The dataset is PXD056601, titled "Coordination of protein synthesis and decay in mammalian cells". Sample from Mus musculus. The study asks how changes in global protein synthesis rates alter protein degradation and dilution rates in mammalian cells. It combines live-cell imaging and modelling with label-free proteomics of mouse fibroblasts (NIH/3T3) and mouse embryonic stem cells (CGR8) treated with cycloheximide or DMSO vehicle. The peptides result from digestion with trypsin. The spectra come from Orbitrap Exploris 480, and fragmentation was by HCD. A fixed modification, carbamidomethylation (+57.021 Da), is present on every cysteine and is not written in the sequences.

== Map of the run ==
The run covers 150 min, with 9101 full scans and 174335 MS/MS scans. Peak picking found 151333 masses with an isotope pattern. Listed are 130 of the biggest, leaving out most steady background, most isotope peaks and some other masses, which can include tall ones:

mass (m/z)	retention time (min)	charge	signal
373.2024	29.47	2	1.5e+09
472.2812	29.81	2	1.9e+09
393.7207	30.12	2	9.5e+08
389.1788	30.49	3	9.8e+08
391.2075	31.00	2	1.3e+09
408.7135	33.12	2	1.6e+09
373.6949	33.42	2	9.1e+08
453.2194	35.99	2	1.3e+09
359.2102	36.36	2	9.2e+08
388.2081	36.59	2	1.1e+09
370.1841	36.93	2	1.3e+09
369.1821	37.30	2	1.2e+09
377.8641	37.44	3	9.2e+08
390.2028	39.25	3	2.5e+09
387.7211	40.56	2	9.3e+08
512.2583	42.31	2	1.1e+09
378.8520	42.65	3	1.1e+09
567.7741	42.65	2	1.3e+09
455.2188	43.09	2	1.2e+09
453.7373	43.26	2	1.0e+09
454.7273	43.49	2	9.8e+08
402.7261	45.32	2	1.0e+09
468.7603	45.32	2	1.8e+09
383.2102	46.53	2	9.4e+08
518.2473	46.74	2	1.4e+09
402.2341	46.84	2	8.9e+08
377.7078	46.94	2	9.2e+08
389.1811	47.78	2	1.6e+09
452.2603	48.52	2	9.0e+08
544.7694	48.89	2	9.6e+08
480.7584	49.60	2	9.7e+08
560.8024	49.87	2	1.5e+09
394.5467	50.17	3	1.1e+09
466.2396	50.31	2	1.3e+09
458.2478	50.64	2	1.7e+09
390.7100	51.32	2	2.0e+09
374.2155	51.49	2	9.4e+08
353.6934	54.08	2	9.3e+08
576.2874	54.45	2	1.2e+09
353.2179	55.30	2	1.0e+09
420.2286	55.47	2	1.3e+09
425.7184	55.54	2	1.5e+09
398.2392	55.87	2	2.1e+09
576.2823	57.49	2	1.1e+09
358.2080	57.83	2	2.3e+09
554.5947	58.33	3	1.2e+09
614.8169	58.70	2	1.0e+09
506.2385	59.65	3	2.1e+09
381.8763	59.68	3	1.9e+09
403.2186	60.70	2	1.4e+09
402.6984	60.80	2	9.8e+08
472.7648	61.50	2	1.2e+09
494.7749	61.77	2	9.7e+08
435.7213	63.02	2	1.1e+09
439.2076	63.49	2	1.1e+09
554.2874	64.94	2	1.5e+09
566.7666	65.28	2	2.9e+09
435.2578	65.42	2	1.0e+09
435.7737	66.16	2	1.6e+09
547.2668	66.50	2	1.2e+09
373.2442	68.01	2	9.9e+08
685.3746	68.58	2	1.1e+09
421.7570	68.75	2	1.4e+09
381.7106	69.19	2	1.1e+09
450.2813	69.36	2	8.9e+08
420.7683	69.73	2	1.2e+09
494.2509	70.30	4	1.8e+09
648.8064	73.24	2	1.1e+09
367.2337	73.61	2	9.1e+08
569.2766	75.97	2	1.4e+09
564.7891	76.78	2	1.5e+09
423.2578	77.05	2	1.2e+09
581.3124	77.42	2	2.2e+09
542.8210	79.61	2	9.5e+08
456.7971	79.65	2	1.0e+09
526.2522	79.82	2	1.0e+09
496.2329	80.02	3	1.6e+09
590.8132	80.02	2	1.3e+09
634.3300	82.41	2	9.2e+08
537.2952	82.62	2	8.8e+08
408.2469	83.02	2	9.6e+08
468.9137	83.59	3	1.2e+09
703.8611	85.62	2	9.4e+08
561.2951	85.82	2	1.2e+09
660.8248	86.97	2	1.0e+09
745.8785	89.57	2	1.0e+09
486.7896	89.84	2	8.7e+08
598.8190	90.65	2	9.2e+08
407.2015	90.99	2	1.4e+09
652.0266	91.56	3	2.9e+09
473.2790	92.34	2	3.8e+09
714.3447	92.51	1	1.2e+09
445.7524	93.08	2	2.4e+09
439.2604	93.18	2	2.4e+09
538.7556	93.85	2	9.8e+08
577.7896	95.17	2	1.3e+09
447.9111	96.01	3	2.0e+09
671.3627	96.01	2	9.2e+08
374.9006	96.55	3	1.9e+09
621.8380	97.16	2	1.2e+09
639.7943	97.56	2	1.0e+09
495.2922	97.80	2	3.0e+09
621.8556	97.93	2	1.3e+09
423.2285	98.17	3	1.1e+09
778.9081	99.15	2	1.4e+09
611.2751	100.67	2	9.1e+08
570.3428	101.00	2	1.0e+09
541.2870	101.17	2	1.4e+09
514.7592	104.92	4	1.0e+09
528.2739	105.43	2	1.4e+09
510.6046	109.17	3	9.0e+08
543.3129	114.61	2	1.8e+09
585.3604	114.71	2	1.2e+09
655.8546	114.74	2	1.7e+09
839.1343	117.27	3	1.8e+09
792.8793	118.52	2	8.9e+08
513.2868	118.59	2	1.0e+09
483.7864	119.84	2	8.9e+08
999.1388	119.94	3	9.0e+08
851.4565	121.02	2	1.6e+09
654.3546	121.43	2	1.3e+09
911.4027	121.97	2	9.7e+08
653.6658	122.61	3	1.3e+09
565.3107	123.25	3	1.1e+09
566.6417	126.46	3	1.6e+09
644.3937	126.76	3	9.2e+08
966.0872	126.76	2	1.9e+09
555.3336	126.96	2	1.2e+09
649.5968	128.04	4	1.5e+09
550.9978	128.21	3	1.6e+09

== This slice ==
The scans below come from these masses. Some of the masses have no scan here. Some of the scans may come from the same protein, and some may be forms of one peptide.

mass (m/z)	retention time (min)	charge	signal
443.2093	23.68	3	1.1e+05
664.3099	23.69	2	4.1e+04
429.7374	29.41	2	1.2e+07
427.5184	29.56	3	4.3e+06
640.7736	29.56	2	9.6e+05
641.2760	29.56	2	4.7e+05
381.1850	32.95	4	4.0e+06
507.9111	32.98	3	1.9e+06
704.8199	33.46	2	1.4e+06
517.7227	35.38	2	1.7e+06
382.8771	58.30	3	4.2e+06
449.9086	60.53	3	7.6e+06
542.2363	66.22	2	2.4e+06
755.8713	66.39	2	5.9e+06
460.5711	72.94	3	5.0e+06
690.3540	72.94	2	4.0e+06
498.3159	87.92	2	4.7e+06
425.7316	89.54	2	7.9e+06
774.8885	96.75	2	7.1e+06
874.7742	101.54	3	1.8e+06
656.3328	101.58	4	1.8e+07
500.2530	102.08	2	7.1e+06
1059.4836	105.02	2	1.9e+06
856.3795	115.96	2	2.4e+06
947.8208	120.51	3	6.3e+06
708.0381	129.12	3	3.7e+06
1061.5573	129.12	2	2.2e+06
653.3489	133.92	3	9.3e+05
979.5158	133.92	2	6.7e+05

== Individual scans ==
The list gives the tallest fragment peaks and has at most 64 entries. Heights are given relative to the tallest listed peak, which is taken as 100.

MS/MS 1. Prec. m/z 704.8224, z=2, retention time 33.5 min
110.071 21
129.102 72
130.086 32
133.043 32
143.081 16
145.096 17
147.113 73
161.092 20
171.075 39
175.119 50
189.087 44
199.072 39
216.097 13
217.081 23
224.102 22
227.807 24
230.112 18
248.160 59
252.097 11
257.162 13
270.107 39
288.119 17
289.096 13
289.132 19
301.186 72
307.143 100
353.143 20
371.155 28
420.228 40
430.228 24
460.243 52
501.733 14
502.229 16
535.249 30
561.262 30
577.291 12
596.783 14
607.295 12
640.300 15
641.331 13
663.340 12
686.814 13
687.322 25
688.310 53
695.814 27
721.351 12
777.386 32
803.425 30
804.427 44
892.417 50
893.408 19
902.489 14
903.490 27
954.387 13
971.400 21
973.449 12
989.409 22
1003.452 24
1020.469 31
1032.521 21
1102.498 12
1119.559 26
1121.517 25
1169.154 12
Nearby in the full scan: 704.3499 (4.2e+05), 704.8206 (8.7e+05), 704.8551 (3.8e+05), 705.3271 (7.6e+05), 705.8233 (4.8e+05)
Annotation:
m/z 147.113: y1
m/z 307.143: y2
m/z 420.228: y3
m/z 535.249: y4
m/z 663.340: y5
m/z 777.386: y6
m/z 892.417: y7
m/z 1020.469: y8
m/z 1121.517: y9
m/z 561.262: y9++
m/z 596.783: y10++
m/z 640.300: y11++
m/z 217.081: b2
m/z 288.119: b3
m/z 989.409: b9
m/z 1102.498: b10
m/z 129.102: y1-H2O
m/z 130.086: y1-NH3
m/z 289.132: y2-H2O
m/z 1003.452: y8-NH3
m/z 501.733: y8-H2O++
m/z 502.229: y8-NH3++
m/z 199.072: b2-H2O
m/z 270.107: b3-H2O
m/z 371.155: b4-H2O
m/z 971.400: b9-H2O
m/z 189.087: a2
m/z 695.814: parent-H2O++
m/z 230.112: int TQ
m/z 133.043: Imm-C(cam)
Best candidate: ESATQDNKDICK
Match probability: 0.99
Not ruled out: none
Source protein: E3 SUMO-protein ligase RanBP2 (Ranbp2, Q9ERU9)

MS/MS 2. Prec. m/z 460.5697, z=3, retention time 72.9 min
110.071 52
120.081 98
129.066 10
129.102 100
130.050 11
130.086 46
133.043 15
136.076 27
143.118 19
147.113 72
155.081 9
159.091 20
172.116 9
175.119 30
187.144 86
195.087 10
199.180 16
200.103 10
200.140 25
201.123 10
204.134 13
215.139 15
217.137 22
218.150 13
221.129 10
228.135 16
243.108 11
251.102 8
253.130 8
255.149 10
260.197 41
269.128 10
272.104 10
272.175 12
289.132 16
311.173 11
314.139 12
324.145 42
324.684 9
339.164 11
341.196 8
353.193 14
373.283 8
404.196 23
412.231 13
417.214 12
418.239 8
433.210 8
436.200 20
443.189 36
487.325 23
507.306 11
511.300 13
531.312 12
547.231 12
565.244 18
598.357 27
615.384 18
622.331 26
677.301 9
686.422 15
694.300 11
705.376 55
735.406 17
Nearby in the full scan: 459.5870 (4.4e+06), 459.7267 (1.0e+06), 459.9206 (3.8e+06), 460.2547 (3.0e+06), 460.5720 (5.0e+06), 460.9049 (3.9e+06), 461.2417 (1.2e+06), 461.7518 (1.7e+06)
Annotation:
m/z 147.113: y1
m/z 260.197: y2
m/z 373.283: y3
m/z 187.144: y3++
m/z 487.325: y4
m/z 615.384: y5
m/z 686.422: y6
m/z 289.132: b2
m/z 436.200: b3
m/z 565.244: b4
m/z 129.102: y1-H2O
m/z 130.086: y1-NH3
m/z 598.357: y5-NH3
m/z 272.104: b2-NH3
m/z 547.231: b4-H2O
m/z 133.043: a1
m/z 443.189: int EAQN
m/z 120.081: Imm-F
Best candidate: CKFEEAQNILK
Match probability: 0.99
Not ruled out: none
Source protein: E3 SUMO-protein ligase RanBP2 (Ranbp2, Q9ERU9)

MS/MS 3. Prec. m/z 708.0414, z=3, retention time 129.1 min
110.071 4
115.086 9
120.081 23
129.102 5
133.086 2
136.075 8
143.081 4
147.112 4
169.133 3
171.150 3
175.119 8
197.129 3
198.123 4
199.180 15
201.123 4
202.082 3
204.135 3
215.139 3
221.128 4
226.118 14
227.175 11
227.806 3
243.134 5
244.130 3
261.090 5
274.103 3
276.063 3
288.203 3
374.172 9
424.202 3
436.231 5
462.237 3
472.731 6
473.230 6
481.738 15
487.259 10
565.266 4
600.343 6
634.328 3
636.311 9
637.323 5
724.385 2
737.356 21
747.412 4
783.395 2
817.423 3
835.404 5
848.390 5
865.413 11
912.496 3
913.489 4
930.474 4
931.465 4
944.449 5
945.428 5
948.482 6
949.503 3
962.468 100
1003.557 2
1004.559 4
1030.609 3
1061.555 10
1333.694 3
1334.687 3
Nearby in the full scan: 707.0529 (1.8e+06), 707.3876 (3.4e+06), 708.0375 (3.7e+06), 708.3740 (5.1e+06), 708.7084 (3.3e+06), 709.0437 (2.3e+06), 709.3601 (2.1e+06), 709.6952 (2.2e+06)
Annotation:
m/z 175.119: y1
m/z 436.231: y3
m/z 565.266: y4
m/z 636.311: y5
m/z 737.356: y6
m/z 865.413: y7
m/z 962.468: y8
m/z 481.738: y8++
m/z 227.175: b2
m/z 487.259: b4
m/z 600.343: b5
m/z 747.412: b6
m/z 948.482: b8
m/z 848.390: y7-NH3
m/z 424.202: y7-H2O++
m/z 944.449: y8-H2O
m/z 472.731: y8-H2O++
m/z 473.230: y8-NH3++
m/z 930.474: b8-H2O
m/z 931.465: b8-NH3
m/z 199.180: a2
m/z 1061.555: parent++
m/z 169.133: int VP-CO
m/z 197.129: int VP
m/z 198.123: int PQ-CO
m/z 202.082: int SN
m/z 215.139: int EL-CO
m/z 226.118: int PQ
m/z 243.134: int EL
m/z 261.090: int ME
m/z 374.172: int IME
m/z 462.237: int LFSN
m/z 120.081: Imm-F
Best candidate: IIMELFSNIVPQTAENFR
Match probability: 0.99
Not ruled out: none
Source protein: E3 SUMO-protein ligase RanBP2 (Ranbp2, Q9ERU9)

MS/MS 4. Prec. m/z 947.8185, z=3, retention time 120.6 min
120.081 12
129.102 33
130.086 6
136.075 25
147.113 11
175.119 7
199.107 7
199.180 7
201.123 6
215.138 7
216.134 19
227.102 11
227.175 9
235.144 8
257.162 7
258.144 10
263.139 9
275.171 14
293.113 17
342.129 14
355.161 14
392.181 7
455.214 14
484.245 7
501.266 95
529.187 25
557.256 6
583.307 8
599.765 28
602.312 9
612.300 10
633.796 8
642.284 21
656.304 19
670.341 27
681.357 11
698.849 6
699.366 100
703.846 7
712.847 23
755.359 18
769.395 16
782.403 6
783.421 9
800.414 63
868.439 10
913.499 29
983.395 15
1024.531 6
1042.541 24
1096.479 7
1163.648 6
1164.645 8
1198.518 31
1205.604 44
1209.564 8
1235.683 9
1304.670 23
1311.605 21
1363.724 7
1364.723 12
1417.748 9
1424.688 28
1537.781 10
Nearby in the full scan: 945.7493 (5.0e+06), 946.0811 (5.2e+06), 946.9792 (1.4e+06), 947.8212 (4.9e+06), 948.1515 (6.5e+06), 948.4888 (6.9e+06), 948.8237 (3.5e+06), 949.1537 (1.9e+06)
Annotation:
m/z 147.113: y1
m/z 275.171: y2
m/z 501.266: y4
m/z 602.312: y5
m/z 699.366: y6
m/z 800.414: y7
m/z 913.499: y8
m/z 1042.541: y9
m/z 1205.604: y10
m/z 1304.670: y11
m/z 1417.748: y12
m/z 216.134: b2
m/z 557.256: b5
m/z 670.341: b6
m/z 1198.518: b11
m/z 599.765: b11++
m/z 1311.605: b12
m/z 656.304: b12++
m/z 1424.688: b13
m/z 712.847: b13++
m/z 1537.781: b14
m/z 769.395: b14++
m/z 129.102: y1-H2O
m/z 130.086: y1-NH3
m/z 257.162: y2-H2O
m/z 258.144: y2-NH3
m/z 681.357: y6-H2O
m/z 782.403: y7-H2O
m/z 1024.531: y9-H2O
m/z 199.107: b2-NH3
m/z 703.846: b13-H2O++
m/z 199.180: int IL-CO
m/z 215.138: int LT
m/z 227.102: int PE
m/z 227.175: int IL
m/z 235.144: int VY-CO
m/z 263.139: int VY
m/z 293.113: int YE
m/z 342.129: int PED
m/z 355.161: int PEQ
m/z 392.181: int VYE
m/z 455.214: int PEDL
m/z 529.187: int PSDND
m/z 136.075: Imm-Y
Best candidate: SKPEDLPSDNDILIVYELTPTPEQK
Match probability: 0.99
Not ruled out: none
Source protein: E3 SUMO-protein ligase RanBP2 (Ranbp2, Q9ERU9)

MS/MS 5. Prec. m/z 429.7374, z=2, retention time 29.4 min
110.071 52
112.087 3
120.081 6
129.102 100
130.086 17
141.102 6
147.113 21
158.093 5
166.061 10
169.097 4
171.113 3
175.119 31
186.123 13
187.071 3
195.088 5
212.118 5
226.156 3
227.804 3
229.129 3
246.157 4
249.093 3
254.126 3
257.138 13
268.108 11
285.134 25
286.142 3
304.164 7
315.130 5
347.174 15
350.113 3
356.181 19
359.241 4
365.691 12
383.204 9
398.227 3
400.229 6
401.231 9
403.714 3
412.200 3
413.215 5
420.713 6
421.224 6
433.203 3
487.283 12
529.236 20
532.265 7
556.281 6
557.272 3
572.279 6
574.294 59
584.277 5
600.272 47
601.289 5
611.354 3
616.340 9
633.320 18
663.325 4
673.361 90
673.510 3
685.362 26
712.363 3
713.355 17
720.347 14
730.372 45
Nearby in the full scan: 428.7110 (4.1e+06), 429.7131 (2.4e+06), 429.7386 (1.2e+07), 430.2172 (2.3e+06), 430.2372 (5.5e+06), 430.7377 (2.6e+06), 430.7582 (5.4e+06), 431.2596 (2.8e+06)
Annotation:
m/z 175.119: y1
m/z 304.164: y2
m/z 433.203: y3
m/z 532.265: y4
m/z 633.320: y5
m/z 730.372: y6
m/z 365.691: y6++
m/z 226.156: b2
m/z 158.093: y1-NH3
m/z 712.363: y6-H2O
m/z 713.355: y6-NH3
m/z 421.224: parent-NH3++
m/z 112.087: Imm-R-NH3
Best candidate: KPTVEER
Match probability: 0.99
Not ruled out: none
Source protein: E3 SUMO-protein ligase RanBP2 (Ranbp2, Q9ERU9)

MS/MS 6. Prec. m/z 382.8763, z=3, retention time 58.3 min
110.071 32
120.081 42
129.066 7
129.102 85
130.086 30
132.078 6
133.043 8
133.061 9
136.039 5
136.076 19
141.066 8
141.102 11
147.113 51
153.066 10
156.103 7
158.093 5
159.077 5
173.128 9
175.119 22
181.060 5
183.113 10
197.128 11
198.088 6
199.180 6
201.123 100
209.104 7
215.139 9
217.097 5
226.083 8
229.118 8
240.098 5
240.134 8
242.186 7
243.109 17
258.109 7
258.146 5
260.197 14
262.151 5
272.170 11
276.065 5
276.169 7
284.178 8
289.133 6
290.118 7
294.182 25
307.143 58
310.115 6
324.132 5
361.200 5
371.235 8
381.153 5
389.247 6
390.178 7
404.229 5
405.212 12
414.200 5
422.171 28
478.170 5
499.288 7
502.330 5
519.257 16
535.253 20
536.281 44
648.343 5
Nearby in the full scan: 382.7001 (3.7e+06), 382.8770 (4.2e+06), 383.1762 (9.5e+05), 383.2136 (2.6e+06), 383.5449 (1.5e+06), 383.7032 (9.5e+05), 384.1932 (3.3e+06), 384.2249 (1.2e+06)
Annotation:
m/z 147.113: y1
m/z 307.143: y2
m/z 422.171: y3
m/z 535.253: y4
m/z 648.343: y5
m/z 242.186: b2
m/z 499.288: b4
m/z 129.102: y1-H2O
m/z 130.086: y1-NH3
m/z 289.133: y2-H2O
m/z 290.118: y2-NH3
m/z 133.043: Imm-C(cam)
Best candidate: LKEQLLDCK
Match probability: 0.99
Not ruled out: none
Source protein: E3 SUMO-protein ligase RanBP2 (Ranbp2, Q9ERU9)

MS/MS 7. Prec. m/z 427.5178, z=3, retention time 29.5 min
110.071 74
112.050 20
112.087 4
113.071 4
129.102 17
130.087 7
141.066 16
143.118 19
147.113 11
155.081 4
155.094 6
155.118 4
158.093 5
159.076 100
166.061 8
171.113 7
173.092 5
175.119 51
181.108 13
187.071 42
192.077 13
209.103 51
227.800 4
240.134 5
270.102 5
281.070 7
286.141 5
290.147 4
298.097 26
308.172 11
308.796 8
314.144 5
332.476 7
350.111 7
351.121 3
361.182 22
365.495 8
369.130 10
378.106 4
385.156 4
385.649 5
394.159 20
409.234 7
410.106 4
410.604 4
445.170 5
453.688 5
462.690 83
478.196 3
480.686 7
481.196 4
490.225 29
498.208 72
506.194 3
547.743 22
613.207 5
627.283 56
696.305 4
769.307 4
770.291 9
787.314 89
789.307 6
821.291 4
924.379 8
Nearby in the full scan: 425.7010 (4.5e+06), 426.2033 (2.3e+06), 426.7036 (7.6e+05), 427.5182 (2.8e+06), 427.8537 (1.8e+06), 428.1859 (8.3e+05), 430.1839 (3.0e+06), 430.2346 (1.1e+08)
Annotation:
m/z 175.119: y1
m/z 290.147: y2
m/z 361.182: y3
m/z 490.225: y4
m/z 627.283: y5
m/z 314.144: y5++
m/z 787.314: y6
m/z 394.159: y6++
m/z 924.379: y7
m/z 462.690: y7++
m/z 498.208: y8++
m/z 332.476: y8+++
m/z 547.743: y9++
m/z 365.495: y9+++
m/z 187.071: b2
m/z 286.141: b3
m/z 158.093: y1-NH3
m/z 769.307: y6-H2O
m/z 770.291: y6-NH3
m/z 385.156: y6-H2O++
m/z 385.649: y6-NH3++
m/z 453.688: y7-H2O++
m/z 159.076: a2
m/z 143.118: int AV-CO
m/z 171.113: int AV
m/z 181.108: int AH-CO
m/z 209.103: int AH
m/z 270.102: int HC-CO
m/z 298.097: int HC
m/z 308.172: int VAH
m/z 369.130: int AHC
m/z 506.194: int AHCH
m/z 110.071: Imm-H
m/z 112.087: Imm-R-NH3
Best candidate: DAVAHCHEADR
Match probability: 0.99
Not ruled out: none
Source protein: E3 SUMO-protein ligase RanBP2 (Ranbp2, Q9ERU9)

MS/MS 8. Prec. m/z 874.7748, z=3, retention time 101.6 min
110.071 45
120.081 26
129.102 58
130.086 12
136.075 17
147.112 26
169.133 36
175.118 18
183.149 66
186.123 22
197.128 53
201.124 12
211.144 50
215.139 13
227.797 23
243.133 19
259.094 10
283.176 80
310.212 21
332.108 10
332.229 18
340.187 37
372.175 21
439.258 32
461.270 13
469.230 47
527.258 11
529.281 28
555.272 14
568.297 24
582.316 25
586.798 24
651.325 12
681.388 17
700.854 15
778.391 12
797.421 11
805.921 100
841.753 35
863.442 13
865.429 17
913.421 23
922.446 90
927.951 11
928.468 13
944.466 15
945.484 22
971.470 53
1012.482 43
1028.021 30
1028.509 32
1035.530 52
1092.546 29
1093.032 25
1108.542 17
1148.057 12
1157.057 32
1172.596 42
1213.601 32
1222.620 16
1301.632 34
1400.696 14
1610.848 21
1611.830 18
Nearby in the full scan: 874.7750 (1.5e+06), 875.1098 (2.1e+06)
Annotation:
m/z 147.112: y1
m/z 332.229: y3
m/z 461.270: y4
m/z 778.391: y7
m/z 865.429: y8
m/z 922.446: y9
m/z 1035.530: y10
m/z 1172.596: y11
m/z 586.798: y11++
m/z 1301.632: y12
m/z 651.325: y12++
m/z 1400.696: y13
m/z 700.854: y13++
m/z 1610.848: y15
m/z 805.921: y15++
m/z 863.442: y16++
m/z 927.951: y17++
m/z 971.470: y18++
m/z 1028.021: y19++
m/z 1092.546: y20++
m/z 1157.057: y21++
m/z 1213.601: y22++
m/z 841.753: y23+++
m/z 197.128: b2
m/z 310.212: b3
m/z 439.258: b4
m/z 568.297: b5
m/z 681.388: b6
m/z 1012.482: b9
m/z 1222.620: b11
m/z 129.102: y1-H2O
m/z 130.086: y1-NH3
m/z 1148.057: y21-H2O++
m/z 169.133: a2
m/z 183.149: int PL-CO
m/z 186.123: int GK
m/z 201.124: int LS
m/z 211.144: int PL
m/z 215.139: int LE-CO
m/z 243.133: int LE
m/z 259.094: int EE
m/z 332.108: int SED
m/z 340.187: int PLE
m/z 372.175: int LEE
m/z 469.230: int PLEE
m/z 582.316: int PLEEL
m/z 110.071: Imm-H
Best candidate: VPLEELSEDPIVEHLGSSTEEGKK
Match probability: 0.99
Not ruled out: none
Source protein: tRNA (guanine-N(7)-)-methyltransferase (Mettl1, Q9Z120)

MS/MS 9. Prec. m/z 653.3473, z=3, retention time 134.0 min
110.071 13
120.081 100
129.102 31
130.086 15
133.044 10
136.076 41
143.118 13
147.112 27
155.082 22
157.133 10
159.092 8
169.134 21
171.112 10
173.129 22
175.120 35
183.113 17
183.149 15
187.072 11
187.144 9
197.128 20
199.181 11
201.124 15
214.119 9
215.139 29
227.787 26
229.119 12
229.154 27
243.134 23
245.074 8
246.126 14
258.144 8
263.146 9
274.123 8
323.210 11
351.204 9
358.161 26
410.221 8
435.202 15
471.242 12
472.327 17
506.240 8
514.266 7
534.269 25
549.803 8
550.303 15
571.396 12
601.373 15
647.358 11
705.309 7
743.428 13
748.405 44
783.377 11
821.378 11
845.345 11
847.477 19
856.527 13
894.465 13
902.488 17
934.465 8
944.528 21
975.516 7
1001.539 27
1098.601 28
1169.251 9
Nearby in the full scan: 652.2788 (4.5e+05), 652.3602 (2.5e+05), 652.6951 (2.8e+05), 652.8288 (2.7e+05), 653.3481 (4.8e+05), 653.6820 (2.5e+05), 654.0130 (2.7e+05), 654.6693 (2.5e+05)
Annotation:
m/z 175.120: y1
m/z 435.202: y3
m/z 534.269: y4
m/z 647.358: y5
m/z 748.405: y6
m/z 847.477: y7
m/z 944.528: y8
m/z 1001.539: y9
m/z 1098.601: y10
m/z 549.803: y10++
m/z 243.134: b2
m/z 215.139: a2
m/z 351.204: int PGPV
m/z 358.161: int LED
m/z 120.081: Imm-F
Best candidate: ELLEDLFPGPVTLVMER
Match probability: 0.99
Not ruled out: none
Source protein: Threonylcarbamoyl-AMP synthase (Yrdc, Q3U5F4)

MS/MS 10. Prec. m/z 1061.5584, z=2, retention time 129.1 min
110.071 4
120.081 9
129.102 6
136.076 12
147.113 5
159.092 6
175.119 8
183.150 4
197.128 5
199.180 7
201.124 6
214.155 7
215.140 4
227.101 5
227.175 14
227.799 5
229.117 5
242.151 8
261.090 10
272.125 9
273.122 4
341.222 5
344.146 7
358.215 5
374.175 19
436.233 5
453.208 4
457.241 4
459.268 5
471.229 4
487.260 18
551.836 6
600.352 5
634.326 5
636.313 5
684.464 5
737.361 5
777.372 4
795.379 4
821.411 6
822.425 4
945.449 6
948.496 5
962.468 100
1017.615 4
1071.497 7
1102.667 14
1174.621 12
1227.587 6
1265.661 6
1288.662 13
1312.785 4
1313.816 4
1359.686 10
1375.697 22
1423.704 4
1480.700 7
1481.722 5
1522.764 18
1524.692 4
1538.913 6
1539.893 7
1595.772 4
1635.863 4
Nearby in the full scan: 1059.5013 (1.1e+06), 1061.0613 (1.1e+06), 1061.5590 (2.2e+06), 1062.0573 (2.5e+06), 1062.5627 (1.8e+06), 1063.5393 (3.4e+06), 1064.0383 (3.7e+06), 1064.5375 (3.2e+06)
Same neutral mass as scan 3, in a different charge state and at about the same time. Recurring here: that scan's b2, b4, b8, y1, y3, y5, y6 and y8.
Annotation:
m/z 175.119: y1
m/z 436.233: y3
m/z 636.313: y5
m/z 737.361: y6
m/z 962.468: y8
m/z 1174.621: y10
m/z 1288.662: y11
m/z 1375.697: y12
m/z 1522.764: y13
m/z 1635.863: y14
m/z 227.175: b2
m/z 358.215: b3
m/z 487.260: b4
m/z 948.496: b8
m/z 945.449: y8-NH3
m/z 199.180: a2
m/z 197.128: int VP
m/z 261.090: int ME
m/z 374.175: int IME
m/z 120.081: Imm-F
Best candidate: IIMELFSNIVPQTAENFR
Match probability: 0.99
Not ruled out: none
Source protein: E3 SUMO-protein ligase RanBP2 (Ranbp2, Q9ERU9)

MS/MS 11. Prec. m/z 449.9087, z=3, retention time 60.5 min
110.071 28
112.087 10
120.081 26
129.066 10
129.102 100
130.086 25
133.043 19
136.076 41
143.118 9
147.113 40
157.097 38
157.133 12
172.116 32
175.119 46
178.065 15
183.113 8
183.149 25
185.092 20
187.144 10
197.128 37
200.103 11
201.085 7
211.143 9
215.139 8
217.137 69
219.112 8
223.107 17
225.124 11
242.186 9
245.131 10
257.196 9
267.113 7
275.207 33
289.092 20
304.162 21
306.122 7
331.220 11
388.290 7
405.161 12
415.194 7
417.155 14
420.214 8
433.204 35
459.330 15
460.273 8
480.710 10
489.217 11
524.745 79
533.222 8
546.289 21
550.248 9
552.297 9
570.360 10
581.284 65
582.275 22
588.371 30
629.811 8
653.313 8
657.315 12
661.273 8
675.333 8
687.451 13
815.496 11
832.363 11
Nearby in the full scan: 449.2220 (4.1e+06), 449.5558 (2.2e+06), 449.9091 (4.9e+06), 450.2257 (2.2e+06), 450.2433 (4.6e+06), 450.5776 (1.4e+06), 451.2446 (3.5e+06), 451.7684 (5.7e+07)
Annotation:
m/z 147.113: y1
m/z 275.207: y2
m/z 388.290: y3
m/z 459.330: y4
m/z 588.371: y5
m/z 815.496: y7
m/z 552.297: y9++
m/z 245.131: b2
m/z 405.161: b3
m/z 533.222: b4
m/z 661.273: b5
m/z 129.102: y1-H2O
m/z 130.086: y1-NH3
m/z 257.196: y2-H2O
m/z 570.360: y5-H2O
m/z 217.137: a2
m/z 417.155: int CQQ
m/z 133.043: Imm-C(cam)
Best candidate: MICQQVEAIKK
Match probability: 0.99
Not ruled out: none
Source protein: E3 SUMO-protein ligase RanBP2 (Ranbp2, Q9ERU9)

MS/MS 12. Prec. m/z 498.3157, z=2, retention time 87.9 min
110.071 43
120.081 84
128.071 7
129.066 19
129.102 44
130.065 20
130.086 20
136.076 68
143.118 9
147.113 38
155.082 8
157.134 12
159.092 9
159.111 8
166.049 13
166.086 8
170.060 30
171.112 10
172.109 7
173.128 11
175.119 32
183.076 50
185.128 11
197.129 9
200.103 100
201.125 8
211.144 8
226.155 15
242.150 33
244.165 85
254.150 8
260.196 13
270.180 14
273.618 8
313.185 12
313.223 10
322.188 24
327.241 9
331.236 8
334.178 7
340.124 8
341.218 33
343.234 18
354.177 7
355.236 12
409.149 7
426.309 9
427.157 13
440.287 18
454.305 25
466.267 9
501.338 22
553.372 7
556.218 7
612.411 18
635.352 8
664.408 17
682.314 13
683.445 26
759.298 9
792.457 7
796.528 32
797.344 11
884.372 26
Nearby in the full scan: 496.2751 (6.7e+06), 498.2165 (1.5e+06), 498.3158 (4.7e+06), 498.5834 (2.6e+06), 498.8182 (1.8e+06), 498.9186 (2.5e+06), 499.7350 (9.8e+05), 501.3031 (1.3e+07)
Annotation:
m/z 147.113: y1
m/z 244.165: y2
m/z 343.234: y3
m/z 612.411: y6
m/z 683.445: y7
m/z 796.528: y8
m/z 200.103: b2
m/z 313.185: b3
m/z 129.102: y1-H2O
m/z 130.086: y1-NH3
m/z 226.155: y2-H2O
m/z 183.076: b2-NH3
m/z 172.109: a2
m/z 242.150: int LAG
m/z 270.180: int GLV
m/z 341.218: int AGLV
m/z 355.236: int LAGL
Best candidate: AQLAGLVVPK
Match probability: 0.99
Not ruled out: none
Source protein: Splicing factor YJU2 (Yju2, Q9D6J3)
Apparently also in the isolation window: DSHSFQGAYGLALK, 3+, precursor 498.58. Ions: y2 260.196, y3 331.236, b3 340.124, b4 427.157, y5 501.338, y8 792.457

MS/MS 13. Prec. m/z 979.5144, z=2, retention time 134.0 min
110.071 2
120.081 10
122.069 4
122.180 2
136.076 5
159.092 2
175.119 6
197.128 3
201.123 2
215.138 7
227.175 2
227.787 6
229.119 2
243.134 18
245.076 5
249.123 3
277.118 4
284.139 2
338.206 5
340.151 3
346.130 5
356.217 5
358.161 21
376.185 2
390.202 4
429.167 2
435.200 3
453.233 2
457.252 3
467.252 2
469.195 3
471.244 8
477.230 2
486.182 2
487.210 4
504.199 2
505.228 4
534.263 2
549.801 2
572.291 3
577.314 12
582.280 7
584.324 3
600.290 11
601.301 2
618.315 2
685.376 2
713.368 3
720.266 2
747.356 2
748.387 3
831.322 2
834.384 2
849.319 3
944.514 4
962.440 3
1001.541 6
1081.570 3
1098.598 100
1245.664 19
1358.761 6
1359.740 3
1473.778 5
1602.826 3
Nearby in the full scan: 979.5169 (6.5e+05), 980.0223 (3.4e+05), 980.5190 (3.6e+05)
The same neutral mass as scan 9, in a different charge state and at about the same time. Recurring here: that scan's b2, y1, y3, y4, y8, y9, y10 and y10++.
Annotation:
m/z 175.119: y1
m/z 435.200: y3
m/z 534.263: y4
m/z 944.514: y8
m/z 1001.541: y9
m/z 1098.598: y10
m/z 549.801: y10++
m/z 1245.664: y11
m/z 1358.761: y12
m/z 1473.778: y13
m/z 1602.826: y14
m/z 243.134: b2
m/z 356.217: b3
m/z 600.290: b5
m/z 713.368: b6
m/z 1081.570: y10-NH3
m/z 338.206: b3-H2O
m/z 467.252: b4-H2O
m/z 582.280: b5-H2O
m/z 215.138: a2
m/z 572.291: a5
m/z 685.376: a6
m/z 197.128: int PV
m/z 201.123: int VT
m/z 227.175: int LL
m/z 229.119: int DL
m/z 245.076: int ED
m/z 340.151: int LED-H2O
m/z 358.161: int LED
m/z 376.185: int DLF
m/z 471.244: int LLED
m/z 505.228: int EDLF
m/z 120.081: Imm-F
Best candidate: ELLEDLFPGPVTLVMER
Match probability: 0.99
Not ruled out: none
Source protein: Threonylcarbamoyl-AMP synthase (Yrdc, Q3U5F4)

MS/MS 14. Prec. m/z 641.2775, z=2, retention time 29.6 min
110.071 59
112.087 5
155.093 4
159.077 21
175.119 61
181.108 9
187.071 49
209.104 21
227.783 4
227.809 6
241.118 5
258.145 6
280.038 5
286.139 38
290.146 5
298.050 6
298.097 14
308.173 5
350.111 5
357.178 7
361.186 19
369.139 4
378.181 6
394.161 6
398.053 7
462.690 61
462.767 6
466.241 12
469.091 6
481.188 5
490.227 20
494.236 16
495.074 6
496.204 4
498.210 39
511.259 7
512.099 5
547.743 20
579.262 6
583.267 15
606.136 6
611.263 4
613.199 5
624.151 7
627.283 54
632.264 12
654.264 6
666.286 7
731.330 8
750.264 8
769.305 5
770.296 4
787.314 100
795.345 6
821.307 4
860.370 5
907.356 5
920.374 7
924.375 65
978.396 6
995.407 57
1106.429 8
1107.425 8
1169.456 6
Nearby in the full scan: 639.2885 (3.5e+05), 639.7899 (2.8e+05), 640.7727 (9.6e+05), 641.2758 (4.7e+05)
Annotation:
m/z 175.119: y1
m/z 290.146: y2
m/z 361.186: y3
m/z 490.227: y4
m/z 627.283: y5
m/z 787.314: y6
m/z 394.161: y6++
m/z 924.375: y7
m/z 462.690: y7++
m/z 995.407: y8
m/z 498.210: y8++
m/z 547.743: y9++
m/z 583.267: y10++
m/z 187.071: b2
m/z 286.139: b3
m/z 357.178: b4
m/z 494.236: b5
m/z 654.264: b6
m/z 920.374: b8
m/z 496.204: b9++
m/z 1106.429: b10
m/z 769.305: y6-H2O
m/z 770.296: y6-NH3
m/z 907.356: y7-NH3
m/z 978.396: y8-NH3
m/z 159.077: a2
m/z 258.145: a3
m/z 466.241: a5
m/z 632.264: parent-NH3++
m/z 181.108: int AH-CO
m/z 209.104: int AH
m/z 298.097: int HC
m/z 308.173: int VAH
m/z 110.071: Imm-H
m/z 112.087: Imm-R-NH3
m/z 1107.425: b10 isotope
Best candidate: DAVAHCHEADR with an M+1 precursor
Match probability: 0.99
Not ruled out: none
Source protein: E3 SUMO-protein ligase RanBP2 (Ranbp2, Q9ERU9)

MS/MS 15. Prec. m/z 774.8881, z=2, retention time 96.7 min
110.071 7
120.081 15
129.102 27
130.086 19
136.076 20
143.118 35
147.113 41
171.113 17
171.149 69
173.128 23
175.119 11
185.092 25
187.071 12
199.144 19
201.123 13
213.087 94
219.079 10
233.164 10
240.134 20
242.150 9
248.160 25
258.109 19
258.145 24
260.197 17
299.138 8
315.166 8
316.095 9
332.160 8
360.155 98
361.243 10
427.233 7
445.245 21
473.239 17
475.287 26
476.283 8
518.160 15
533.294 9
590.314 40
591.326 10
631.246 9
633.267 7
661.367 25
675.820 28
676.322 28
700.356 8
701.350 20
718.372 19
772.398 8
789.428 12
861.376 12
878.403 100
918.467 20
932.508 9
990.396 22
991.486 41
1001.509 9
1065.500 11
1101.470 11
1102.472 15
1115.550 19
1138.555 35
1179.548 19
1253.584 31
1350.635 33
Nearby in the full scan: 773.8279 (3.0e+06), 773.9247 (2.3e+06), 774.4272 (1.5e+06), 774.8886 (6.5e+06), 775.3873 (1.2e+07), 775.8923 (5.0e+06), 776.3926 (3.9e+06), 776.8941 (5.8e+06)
Annotation:
m/z 147.113: y1
m/z 248.160: y2
m/z 361.243: y3
m/z 533.294: y5
m/z 590.314: y6
m/z 718.372: y7
m/z 878.403: y8
m/z 991.486: y9
m/z 1138.555: y10
m/z 1253.584: y11
m/z 1350.635: y12
m/z 675.820: y12++
m/z 199.144: b2
m/z 129.102: y1-H2O
m/z 130.086: y1-NH3
m/z 700.356: y7-H2O
m/z 701.350: y7-NH3
m/z 861.376: y8-NH3
m/z 171.149: a2
m/z 185.092: int PD-CO
m/z 213.087: int PD
m/z 360.155: int PDF
m/z 473.239: int PDFI
m/z 633.267: int PDFIC
m/z 120.081: Imm-F
m/z 676.322: y12++ isotope
Best candidate: VVPDFICQGGDITK
Match probability: 0.99
Not ruled out: none
Source protein: E3 SUMO-protein ligase RanBP2 (Ranbp2, Q9ERU9)

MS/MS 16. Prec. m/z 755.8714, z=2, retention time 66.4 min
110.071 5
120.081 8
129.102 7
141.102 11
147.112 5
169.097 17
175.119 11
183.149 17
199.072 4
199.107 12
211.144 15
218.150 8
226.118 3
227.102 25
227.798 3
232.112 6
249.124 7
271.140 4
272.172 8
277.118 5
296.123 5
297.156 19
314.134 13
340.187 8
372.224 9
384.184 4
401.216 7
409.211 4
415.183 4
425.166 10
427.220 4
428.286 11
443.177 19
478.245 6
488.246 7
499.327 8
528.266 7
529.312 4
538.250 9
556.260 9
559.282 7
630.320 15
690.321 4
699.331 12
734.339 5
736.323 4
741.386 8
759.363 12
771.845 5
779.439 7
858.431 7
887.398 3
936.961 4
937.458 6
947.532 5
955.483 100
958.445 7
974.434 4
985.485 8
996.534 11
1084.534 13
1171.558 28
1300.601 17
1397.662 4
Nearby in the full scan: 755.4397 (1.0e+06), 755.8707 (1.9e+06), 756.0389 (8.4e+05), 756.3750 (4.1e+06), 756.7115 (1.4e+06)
Annotation:
m/z 175.119: y1
m/z 401.216: y3
m/z 488.246: y4
m/z 559.282: y5
m/z 630.320: y6
m/z 759.363: y7
m/z 858.431: y8
m/z 955.483: y9
m/z 478.245: y9++
m/z 1084.534: y10
m/z 1171.558: y11
m/z 1300.601: y12
m/z 1397.662: y13
m/z 699.331: y13++
m/z 211.144: b2
m/z 340.187: b3
m/z 427.220: b4
m/z 556.260: b5
m/z 384.184: y3-NH3
m/z 690.321: y13-H2O++
m/z 409.211: b4-H2O
m/z 538.250: b5-H2O
m/z 183.149: a2
m/z 528.266: a5
m/z 199.107: int PE-CO
m/z 227.102: int PE
m/z 296.123: int PES-H2O
m/z 314.134: int PES
m/z 443.177: int PESE
Best candidate: LPESEPVEAASPER
Match probability: 0.99
Not ruled out: none
Source protein: Threonylcarbamoyl-AMP synthase (Yrdc, Q3U5F4)

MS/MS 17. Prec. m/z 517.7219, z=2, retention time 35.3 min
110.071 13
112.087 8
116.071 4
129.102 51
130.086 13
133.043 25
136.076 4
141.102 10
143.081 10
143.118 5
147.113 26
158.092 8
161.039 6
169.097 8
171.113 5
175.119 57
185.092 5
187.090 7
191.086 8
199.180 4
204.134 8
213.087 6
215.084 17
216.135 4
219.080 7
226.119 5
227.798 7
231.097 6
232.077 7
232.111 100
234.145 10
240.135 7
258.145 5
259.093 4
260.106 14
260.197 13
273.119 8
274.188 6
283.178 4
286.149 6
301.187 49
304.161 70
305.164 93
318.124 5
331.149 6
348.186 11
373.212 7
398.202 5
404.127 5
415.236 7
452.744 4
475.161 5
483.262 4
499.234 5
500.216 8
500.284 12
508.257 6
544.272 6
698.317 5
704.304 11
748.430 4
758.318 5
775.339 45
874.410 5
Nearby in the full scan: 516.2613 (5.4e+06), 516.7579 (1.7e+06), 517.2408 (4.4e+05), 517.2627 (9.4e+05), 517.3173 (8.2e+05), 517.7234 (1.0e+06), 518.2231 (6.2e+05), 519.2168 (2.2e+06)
Annotation:
m/z 147.113: y1
m/z 204.134: y2
m/z 301.187: y3
m/z 544.272: y5
m/z 704.304: y6
m/z 775.339: y7
m/z 874.410: y8
m/z 260.106: b2
m/z 129.102: y1-H2O
m/z 130.086: y1-NH3
m/z 283.178: y3-H2O
m/z 398.202: y4-NH3
m/z 758.318: y7-NH3
m/z 133.043: a1
m/z 232.111: a2
m/z 404.127: int CEN
m/z 475.161: int ACEN
Best candidate: CVACENPGK
Match probability: 0.99
Not ruled out: none
Source protein: E3 SUMO-protein ligase RanBP2 (Ranbp2, Q9ERU9)

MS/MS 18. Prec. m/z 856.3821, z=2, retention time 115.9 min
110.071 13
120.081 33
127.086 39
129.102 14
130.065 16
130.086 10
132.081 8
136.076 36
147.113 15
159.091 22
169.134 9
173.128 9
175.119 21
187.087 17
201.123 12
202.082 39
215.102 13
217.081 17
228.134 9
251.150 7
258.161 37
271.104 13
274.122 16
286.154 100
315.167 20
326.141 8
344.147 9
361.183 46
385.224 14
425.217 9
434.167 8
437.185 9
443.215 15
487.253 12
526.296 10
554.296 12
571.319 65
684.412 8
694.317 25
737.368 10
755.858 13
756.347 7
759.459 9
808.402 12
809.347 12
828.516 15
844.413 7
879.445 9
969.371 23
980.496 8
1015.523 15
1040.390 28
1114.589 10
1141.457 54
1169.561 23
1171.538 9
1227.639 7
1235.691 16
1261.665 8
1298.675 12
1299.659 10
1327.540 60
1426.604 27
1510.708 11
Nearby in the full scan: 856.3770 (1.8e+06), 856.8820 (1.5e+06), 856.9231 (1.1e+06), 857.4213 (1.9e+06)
Annotation:
m/z 175.119: y1
m/z 361.183: y3
m/z 694.317: y6
m/z 809.347: y7
m/z 969.371: y8
m/z 1141.457: y10
m/z 1327.540: y11
m/z 1426.604: y12
m/z 286.154: b2
m/z 385.224: b3
m/z 258.161: a2
m/z 120.081: Imm-F
m/z 159.091: Imm-W
Best candidate: VWVWTACDFADGER
Match probability: 0.99
Not ruled out: none
Source protein: E3 SUMO-protein ligase RanBP2 (Ranbp2, Q9ERU9)

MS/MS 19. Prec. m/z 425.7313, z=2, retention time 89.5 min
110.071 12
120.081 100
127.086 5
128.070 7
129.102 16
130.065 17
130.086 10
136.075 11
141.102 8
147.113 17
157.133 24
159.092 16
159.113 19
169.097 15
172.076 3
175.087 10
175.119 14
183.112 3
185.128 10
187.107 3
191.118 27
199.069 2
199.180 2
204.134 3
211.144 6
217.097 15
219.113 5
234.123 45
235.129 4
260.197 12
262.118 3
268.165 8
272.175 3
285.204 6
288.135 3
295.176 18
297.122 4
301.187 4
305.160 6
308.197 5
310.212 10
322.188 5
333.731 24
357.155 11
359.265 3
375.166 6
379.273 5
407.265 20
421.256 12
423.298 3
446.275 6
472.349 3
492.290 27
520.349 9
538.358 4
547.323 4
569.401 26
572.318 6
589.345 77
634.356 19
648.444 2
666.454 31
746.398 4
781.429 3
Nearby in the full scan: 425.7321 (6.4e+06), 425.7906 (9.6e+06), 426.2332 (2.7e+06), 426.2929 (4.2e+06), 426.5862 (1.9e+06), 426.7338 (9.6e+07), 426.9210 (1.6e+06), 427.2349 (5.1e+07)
Annotation:
m/z 175.119: y1
m/z 322.188: y2
m/z 421.256: y3
m/z 492.290: y4
m/z 589.345: y5
m/z 295.176: y5++
m/z 262.118: b2
m/z 305.160: y2-NH3
m/z 572.318: y5-NH3
m/z 234.123: a2
m/z 268.165: int PAV
m/z 120.081: Imm-F
m/z 235.129: a2 isotope
Best candidate: NFPAVFR
Match probability: 0.99
Not ruled out: none
Source protein: tRNA (guanine-N(7)-)-methyltransferase (Mettl1, Q9Z120)

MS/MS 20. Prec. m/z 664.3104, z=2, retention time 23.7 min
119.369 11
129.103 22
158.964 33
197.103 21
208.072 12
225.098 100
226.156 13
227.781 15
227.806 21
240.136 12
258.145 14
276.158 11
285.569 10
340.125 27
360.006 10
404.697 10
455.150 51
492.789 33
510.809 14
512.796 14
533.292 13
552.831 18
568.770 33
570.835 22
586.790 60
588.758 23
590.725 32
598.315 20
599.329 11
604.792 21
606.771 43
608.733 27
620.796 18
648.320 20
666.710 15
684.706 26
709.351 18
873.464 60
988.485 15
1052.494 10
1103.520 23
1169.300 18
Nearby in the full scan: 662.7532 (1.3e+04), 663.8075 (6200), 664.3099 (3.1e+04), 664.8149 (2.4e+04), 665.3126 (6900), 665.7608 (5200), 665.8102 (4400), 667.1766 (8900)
Annotation:
m/z 276.158: y2
m/z 533.292: y4
m/z 648.320: y5
m/z 873.464: y7
m/z 988.485: y8
m/z 1103.520: y9
m/z 620.796: y10++
m/z 225.098: b2
m/z 340.125: b3
m/z 455.150: b4
m/z 129.103: y1-H2O
m/z 258.145: y2-H2O
m/z 197.103: a2
m/z 598.315: int PKDEK
Best candidate: SHDDPKDEKEK
Match probability: 0.99
Not ruled out: none
Source protein: tRNA (guanine-N(7)-)-methyltransferase (Mettl1, Q9Z120)

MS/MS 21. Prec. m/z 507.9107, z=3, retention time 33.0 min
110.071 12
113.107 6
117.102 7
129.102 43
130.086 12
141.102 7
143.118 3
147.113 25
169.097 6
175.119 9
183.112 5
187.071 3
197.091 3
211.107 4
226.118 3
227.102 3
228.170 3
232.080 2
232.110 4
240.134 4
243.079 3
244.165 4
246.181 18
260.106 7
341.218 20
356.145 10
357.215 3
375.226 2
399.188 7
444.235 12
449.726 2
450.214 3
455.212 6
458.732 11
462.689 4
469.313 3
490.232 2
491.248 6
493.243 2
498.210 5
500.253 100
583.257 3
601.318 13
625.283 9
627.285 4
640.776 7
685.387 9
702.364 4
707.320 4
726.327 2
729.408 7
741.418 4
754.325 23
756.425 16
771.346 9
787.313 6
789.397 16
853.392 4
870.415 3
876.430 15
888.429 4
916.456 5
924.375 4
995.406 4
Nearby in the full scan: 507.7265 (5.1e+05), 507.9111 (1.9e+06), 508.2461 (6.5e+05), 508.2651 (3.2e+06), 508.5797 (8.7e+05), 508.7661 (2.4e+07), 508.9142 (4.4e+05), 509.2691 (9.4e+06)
Relative to scan 7, the neutral mass is about 241.18 Da heavier. The peaks in common include scan 7's y1, y4, y5, y6, y7, y7++ and y8++.
Annotation:
m/z 175.119: y1
m/z 490.232: y4
m/z 627.285: y5
m/z 787.313: y6
m/z 924.375: y7
m/z 462.689: y7++
m/z 995.406: y8
m/z 498.210: y8++
m/z 583.257: y10++
m/z 640.776: y11++
m/z 357.215: b3
m/z 110.071: Imm-H
Best candidate: LKDAVAHCHEADR
Match probability: 0.90
Not ruled out: none
Source protein: E3 SUMO-protein ligase RanBP2 (Ranbp2, Q9ERU9)
Apparently also in the isolation window: VCASEKPPK, 2+, precursor 508.26. Ions: y1 147.113, y2 244.165, b2 260.106, y3 341.218, y4 469.313, y6 685.387, y7 756.425, y8 916.456

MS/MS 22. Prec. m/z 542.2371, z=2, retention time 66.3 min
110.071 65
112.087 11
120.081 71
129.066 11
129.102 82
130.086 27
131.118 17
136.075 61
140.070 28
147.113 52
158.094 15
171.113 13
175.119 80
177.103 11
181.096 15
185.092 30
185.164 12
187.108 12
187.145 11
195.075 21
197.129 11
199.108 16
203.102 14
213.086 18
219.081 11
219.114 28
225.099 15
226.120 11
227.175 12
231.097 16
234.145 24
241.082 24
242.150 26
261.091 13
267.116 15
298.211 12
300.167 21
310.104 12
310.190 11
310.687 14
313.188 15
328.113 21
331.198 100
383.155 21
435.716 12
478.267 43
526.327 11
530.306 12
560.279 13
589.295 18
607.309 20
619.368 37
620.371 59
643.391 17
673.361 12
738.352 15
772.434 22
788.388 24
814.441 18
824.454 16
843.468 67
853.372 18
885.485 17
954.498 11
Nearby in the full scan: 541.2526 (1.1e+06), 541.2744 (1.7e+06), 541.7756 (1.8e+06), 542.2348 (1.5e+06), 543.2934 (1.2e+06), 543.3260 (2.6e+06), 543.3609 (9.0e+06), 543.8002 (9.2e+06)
Annotation:
m/z 147.113: y1
m/z 234.145: y2
m/z 331.198: y3
m/z 478.267: y4
m/z 607.309: y5
m/z 738.352: y6
m/z 853.372: y7
m/z 231.097: b2
m/z 129.102: y1-H2O
m/z 130.086: y1-NH3
m/z 313.188: y3-H2O
m/z 589.295: y5-H2O
m/z 213.086: b2-H2O
m/z 328.113: b3-H2O
m/z 203.102: a2
m/z 120.081: Imm-F
Best candidate: ETDMEFPSK
Match probability: 0.99
Not ruled out: none
Source protein: E3 SUMO-protein ligase RanBP2 (Ranbp2, Q9ERU9)

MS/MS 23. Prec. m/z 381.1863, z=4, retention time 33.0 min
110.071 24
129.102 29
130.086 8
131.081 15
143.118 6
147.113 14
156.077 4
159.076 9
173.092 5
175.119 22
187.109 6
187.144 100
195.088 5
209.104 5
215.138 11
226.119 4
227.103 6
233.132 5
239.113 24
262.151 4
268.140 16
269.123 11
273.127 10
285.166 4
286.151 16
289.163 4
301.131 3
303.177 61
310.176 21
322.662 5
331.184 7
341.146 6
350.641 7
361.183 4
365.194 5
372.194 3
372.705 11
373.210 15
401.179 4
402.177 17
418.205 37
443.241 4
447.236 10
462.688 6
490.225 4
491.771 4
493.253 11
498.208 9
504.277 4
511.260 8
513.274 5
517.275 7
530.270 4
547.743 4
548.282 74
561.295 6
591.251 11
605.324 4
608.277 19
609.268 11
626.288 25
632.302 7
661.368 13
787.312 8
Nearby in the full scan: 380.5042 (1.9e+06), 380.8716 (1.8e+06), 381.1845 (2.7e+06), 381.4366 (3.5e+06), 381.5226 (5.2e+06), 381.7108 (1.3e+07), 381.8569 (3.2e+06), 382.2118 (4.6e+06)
The same neutral mass as scan 21, in a different charge state and at about the same time. Shared peaks include scan 21's y1, y4, y6, y7++ and y8++.
Annotation:
m/z 175.119: y1
m/z 361.183: y3
m/z 490.225: y4
m/z 787.312: y6
m/z 462.688: y7++
m/z 498.208: y8++
m/z 547.743: y9++
m/z 609.268: y5-H2O
m/z 608.277: b11-NH3++
m/z 110.071: Imm-H
Best candidate: LKDAVAHCHEADR
Match probability: 0.90
Not ruled out: none
Source protein: E3 SUMO-protein ligase RanBP2 (Ranbp2, Q9ERU9)

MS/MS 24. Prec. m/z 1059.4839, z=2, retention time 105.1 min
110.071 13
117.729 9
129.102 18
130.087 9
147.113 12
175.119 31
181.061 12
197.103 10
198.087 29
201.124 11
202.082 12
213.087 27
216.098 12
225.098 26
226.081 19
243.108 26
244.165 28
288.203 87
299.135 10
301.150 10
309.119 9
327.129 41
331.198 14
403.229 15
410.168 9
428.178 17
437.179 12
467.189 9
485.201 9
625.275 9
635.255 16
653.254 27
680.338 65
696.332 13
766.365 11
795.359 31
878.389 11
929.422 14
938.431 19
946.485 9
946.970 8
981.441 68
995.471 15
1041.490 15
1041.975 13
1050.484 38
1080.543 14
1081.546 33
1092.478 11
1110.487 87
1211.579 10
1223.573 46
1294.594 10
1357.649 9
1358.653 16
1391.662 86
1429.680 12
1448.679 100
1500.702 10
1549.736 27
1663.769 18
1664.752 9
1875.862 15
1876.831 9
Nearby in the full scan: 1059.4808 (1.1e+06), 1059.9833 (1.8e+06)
Annotation:
m/z 175.119: y1
m/z 288.203: y2
m/z 403.229: y3
m/z 680.338: y5
m/z 795.359: y6
m/z 981.441: y7
m/z 1110.487: y8
m/z 1223.573: y9
m/z 1294.594: y10
m/z 1391.662: y11
m/z 696.332: y11++
m/z 1448.679: y12
m/z 1549.736: y13
m/z 1663.769: y14
m/z 1875.862: y16
m/z 938.431: y16++
m/z 243.108: b2
m/z 1092.478: y8-H2O
m/z 766.365: y13-H2O++
m/z 929.422: y16-H2O++
m/z 225.098: b2-H2O
m/z 226.081: b2-NH3
m/z 437.179: b4-H2O
m/z 653.254: b6-NH3
m/z 1050.484: parent-H2O++
m/z 198.087: int NT-H2O
m/z 213.087: int PD
m/z 216.098: int NT
m/z 327.129: int NPD
m/z 428.178: int PDNT
m/z 485.201: int PDNTG
Best candidate: QNPDNTGPALEWDNYDLR
Match probability: 0.99
Not ruled out: none
Source protein: E3 SUMO-protein ligase RanBP2 (Ranbp2, Q9ERU9)

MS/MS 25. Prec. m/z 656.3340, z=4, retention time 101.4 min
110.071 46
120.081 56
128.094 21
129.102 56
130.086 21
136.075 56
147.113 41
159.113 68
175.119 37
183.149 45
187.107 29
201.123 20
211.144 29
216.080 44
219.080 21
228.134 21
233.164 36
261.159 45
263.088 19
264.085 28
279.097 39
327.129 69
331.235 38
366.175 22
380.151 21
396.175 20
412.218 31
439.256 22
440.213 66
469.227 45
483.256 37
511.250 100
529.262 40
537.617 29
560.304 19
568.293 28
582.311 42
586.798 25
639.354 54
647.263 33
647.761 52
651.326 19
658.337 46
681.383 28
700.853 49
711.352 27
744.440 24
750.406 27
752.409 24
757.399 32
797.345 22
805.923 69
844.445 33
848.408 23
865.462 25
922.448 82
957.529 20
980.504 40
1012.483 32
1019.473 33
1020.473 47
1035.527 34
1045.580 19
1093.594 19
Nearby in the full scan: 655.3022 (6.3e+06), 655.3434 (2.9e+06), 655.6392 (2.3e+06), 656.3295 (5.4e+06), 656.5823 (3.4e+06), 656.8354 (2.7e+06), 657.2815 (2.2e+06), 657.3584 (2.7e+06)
The same neutral mass as scan 8, in a different charge state and at about the same time. The peaks in common include scan 8's b9, y1, y9, y10, y11++, y12++, y13++ and y15++.
Annotation:
m/z 147.113: y1
m/z 922.448: y9
m/z 1035.527: y10
m/z 586.798: y11++
m/z 651.326: y12++
m/z 700.853: y13++
m/z 757.399: y14++
m/z 805.923: y15++
m/z 537.617: y15+++
m/z 439.256: b4
m/z 568.293: b5
m/z 681.383: b6
m/z 1012.483: b9
m/z 129.102: y1-H2O
m/z 130.086: y1-NH3
m/z 848.408: y8-NH3
m/z 750.406: b7-H2O
m/z 366.175: int VEH
m/z 469.227: int PLEE
m/z 582.311: int PLEEL
m/z 110.071: Imm-H
Best candidate: VPLEELSEDPIVEHLGSSTEEGKK
Match probability: 0.90
Not ruled out: none
Source protein: tRNA (guanine-N(7)-)-methyltransferase (Mettl1, Q9Z120)

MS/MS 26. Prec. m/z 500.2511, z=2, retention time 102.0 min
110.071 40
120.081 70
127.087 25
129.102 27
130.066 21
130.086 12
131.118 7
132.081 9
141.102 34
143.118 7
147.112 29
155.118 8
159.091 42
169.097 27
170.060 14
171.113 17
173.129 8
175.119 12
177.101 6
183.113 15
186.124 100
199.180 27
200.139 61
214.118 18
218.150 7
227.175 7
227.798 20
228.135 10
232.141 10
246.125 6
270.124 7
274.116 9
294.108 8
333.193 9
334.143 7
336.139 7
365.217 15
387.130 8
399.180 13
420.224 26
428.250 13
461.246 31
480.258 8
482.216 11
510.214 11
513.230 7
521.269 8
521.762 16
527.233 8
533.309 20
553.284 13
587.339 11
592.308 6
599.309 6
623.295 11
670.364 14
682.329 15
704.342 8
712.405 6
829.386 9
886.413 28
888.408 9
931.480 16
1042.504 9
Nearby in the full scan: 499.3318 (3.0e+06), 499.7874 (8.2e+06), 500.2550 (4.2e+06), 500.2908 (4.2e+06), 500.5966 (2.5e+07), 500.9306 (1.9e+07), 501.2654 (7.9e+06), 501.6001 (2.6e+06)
Annotation:
m/z 147.112: y1
m/z 218.150: y2
m/z 365.217: y3
m/z 553.284: y5
m/z 682.329: y6
m/z 829.386: y7
m/z 886.413: y8
m/z 171.113: b2
m/z 129.102: y1-H2O
m/z 130.086: y1-NH3
m/z 200.139: y2-H2O
m/z 143.118: a2
m/z 336.139: int GMF
m/z 120.081: Imm-F
Best candidate: IGFEGMFAK
Match probability: 0.99
Not ruled out: none
Source protein: E3 SUMO-protein ligase RanBP2 (Ranbp2, Q9ERU9)
Apparently also in the isolation window: NVNIQNFHISWK, 3+, precursor 500.60. Ions: b2 214.118, y2 333.193, y3 420.224, y4 533.309, y5 670.364, y7 931.480

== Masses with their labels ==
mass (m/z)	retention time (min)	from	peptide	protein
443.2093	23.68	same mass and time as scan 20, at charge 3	SHDDPKDEKEK	Mettl1
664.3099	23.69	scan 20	SHDDPKDEKEK	Mettl1
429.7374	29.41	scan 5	KPTVEER	Ranbp2
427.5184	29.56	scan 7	DAVAHCHEADR	Ranbp2
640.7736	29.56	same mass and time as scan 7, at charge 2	DAVAHCHEADR	Ranbp2
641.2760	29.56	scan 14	DAVAHCHEADR with an M+1 precursor	Ranbp2
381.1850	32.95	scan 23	LKDAVAHCHEADR	Ranbp2
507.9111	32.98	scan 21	LKDAVAHCHEADR	Ranbp2
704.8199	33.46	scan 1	ESATQDNKDICK	Ranbp2
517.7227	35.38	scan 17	CVACENPGK	Ranbp2
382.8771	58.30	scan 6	LKEQLLDCK	Ranbp2
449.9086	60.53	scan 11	MICQQVEAIKK	Ranbp2
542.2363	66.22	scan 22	ETDMEFPSK	Ranbp2
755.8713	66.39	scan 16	LPESEPVEAASPER	Yrdc
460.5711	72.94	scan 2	CKFEEAQNILK	Ranbp2
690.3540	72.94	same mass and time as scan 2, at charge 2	CKFEEAQNILK	Ranbp2
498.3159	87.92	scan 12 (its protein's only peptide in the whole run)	AQLAGLVVPK	Yju2 (rests on one peptide)
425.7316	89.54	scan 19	NFPAVFR	Mettl1
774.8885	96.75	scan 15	VVPDFICQGGDITK	Ranbp2
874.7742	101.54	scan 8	VPLEELSEDPIVEHLGSSTEEGKK	Mettl1
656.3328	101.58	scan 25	VPLEELSEDPIVEHLGSSTEEGKK	Mettl1
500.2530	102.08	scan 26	IGFEGMFAK	Ranbp2
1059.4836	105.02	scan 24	QNPDNTGPALEWDNYDLR	Ranbp2
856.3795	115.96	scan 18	VWVWTACDFADGER	Ranbp2
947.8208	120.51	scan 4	SKPEDLPSDNDILIVYELTPTPEQK	Ranbp2
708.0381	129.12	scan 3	IIMELFSNIVPQTAENFR	Ranbp2
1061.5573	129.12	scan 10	IIMELFSNIVPQTAENFR	Ranbp2
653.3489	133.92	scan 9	ELLEDLFPGPVTLVMER	Yrdc
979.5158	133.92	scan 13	ELLEDLFPGPVTLVMER	Yrdc

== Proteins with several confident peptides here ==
- Scans 1, 2, 3, 4, 5, 6, 7, 10, 11, 14, 15, 17, 18, 21, 22, 23, 24 and 26: 15 peptides of E3 SUMO-protein ligase RanBP2 (Ranbp2, Q9ERU9). These scans cover residues 134-142, 181-193, 813-823, 1290-1300, 1319-1330, 1489-1497, 1549-1557, 2050-2067, 2238-2251, 2458-2482, 2552-2558, 2658-2666, 2909-2926 and 2945-2958 of its 3053 residues.
- Scans 8, 19, 20 and 25: 3 peptides of tRNA (guanine-N(7)-)-methyltransferase (Mettl1, Q9Z120). These scans cover residues 56-66, 214-237 and 245-251 of its 268 residues.
- Scans 9, 13 and 16: 2 peptides of Threonylcarbamoyl-AMP synthase (Yrdc, Q3U5F4). These scans cover residues 51-64 and 140-156 of its 280 residues.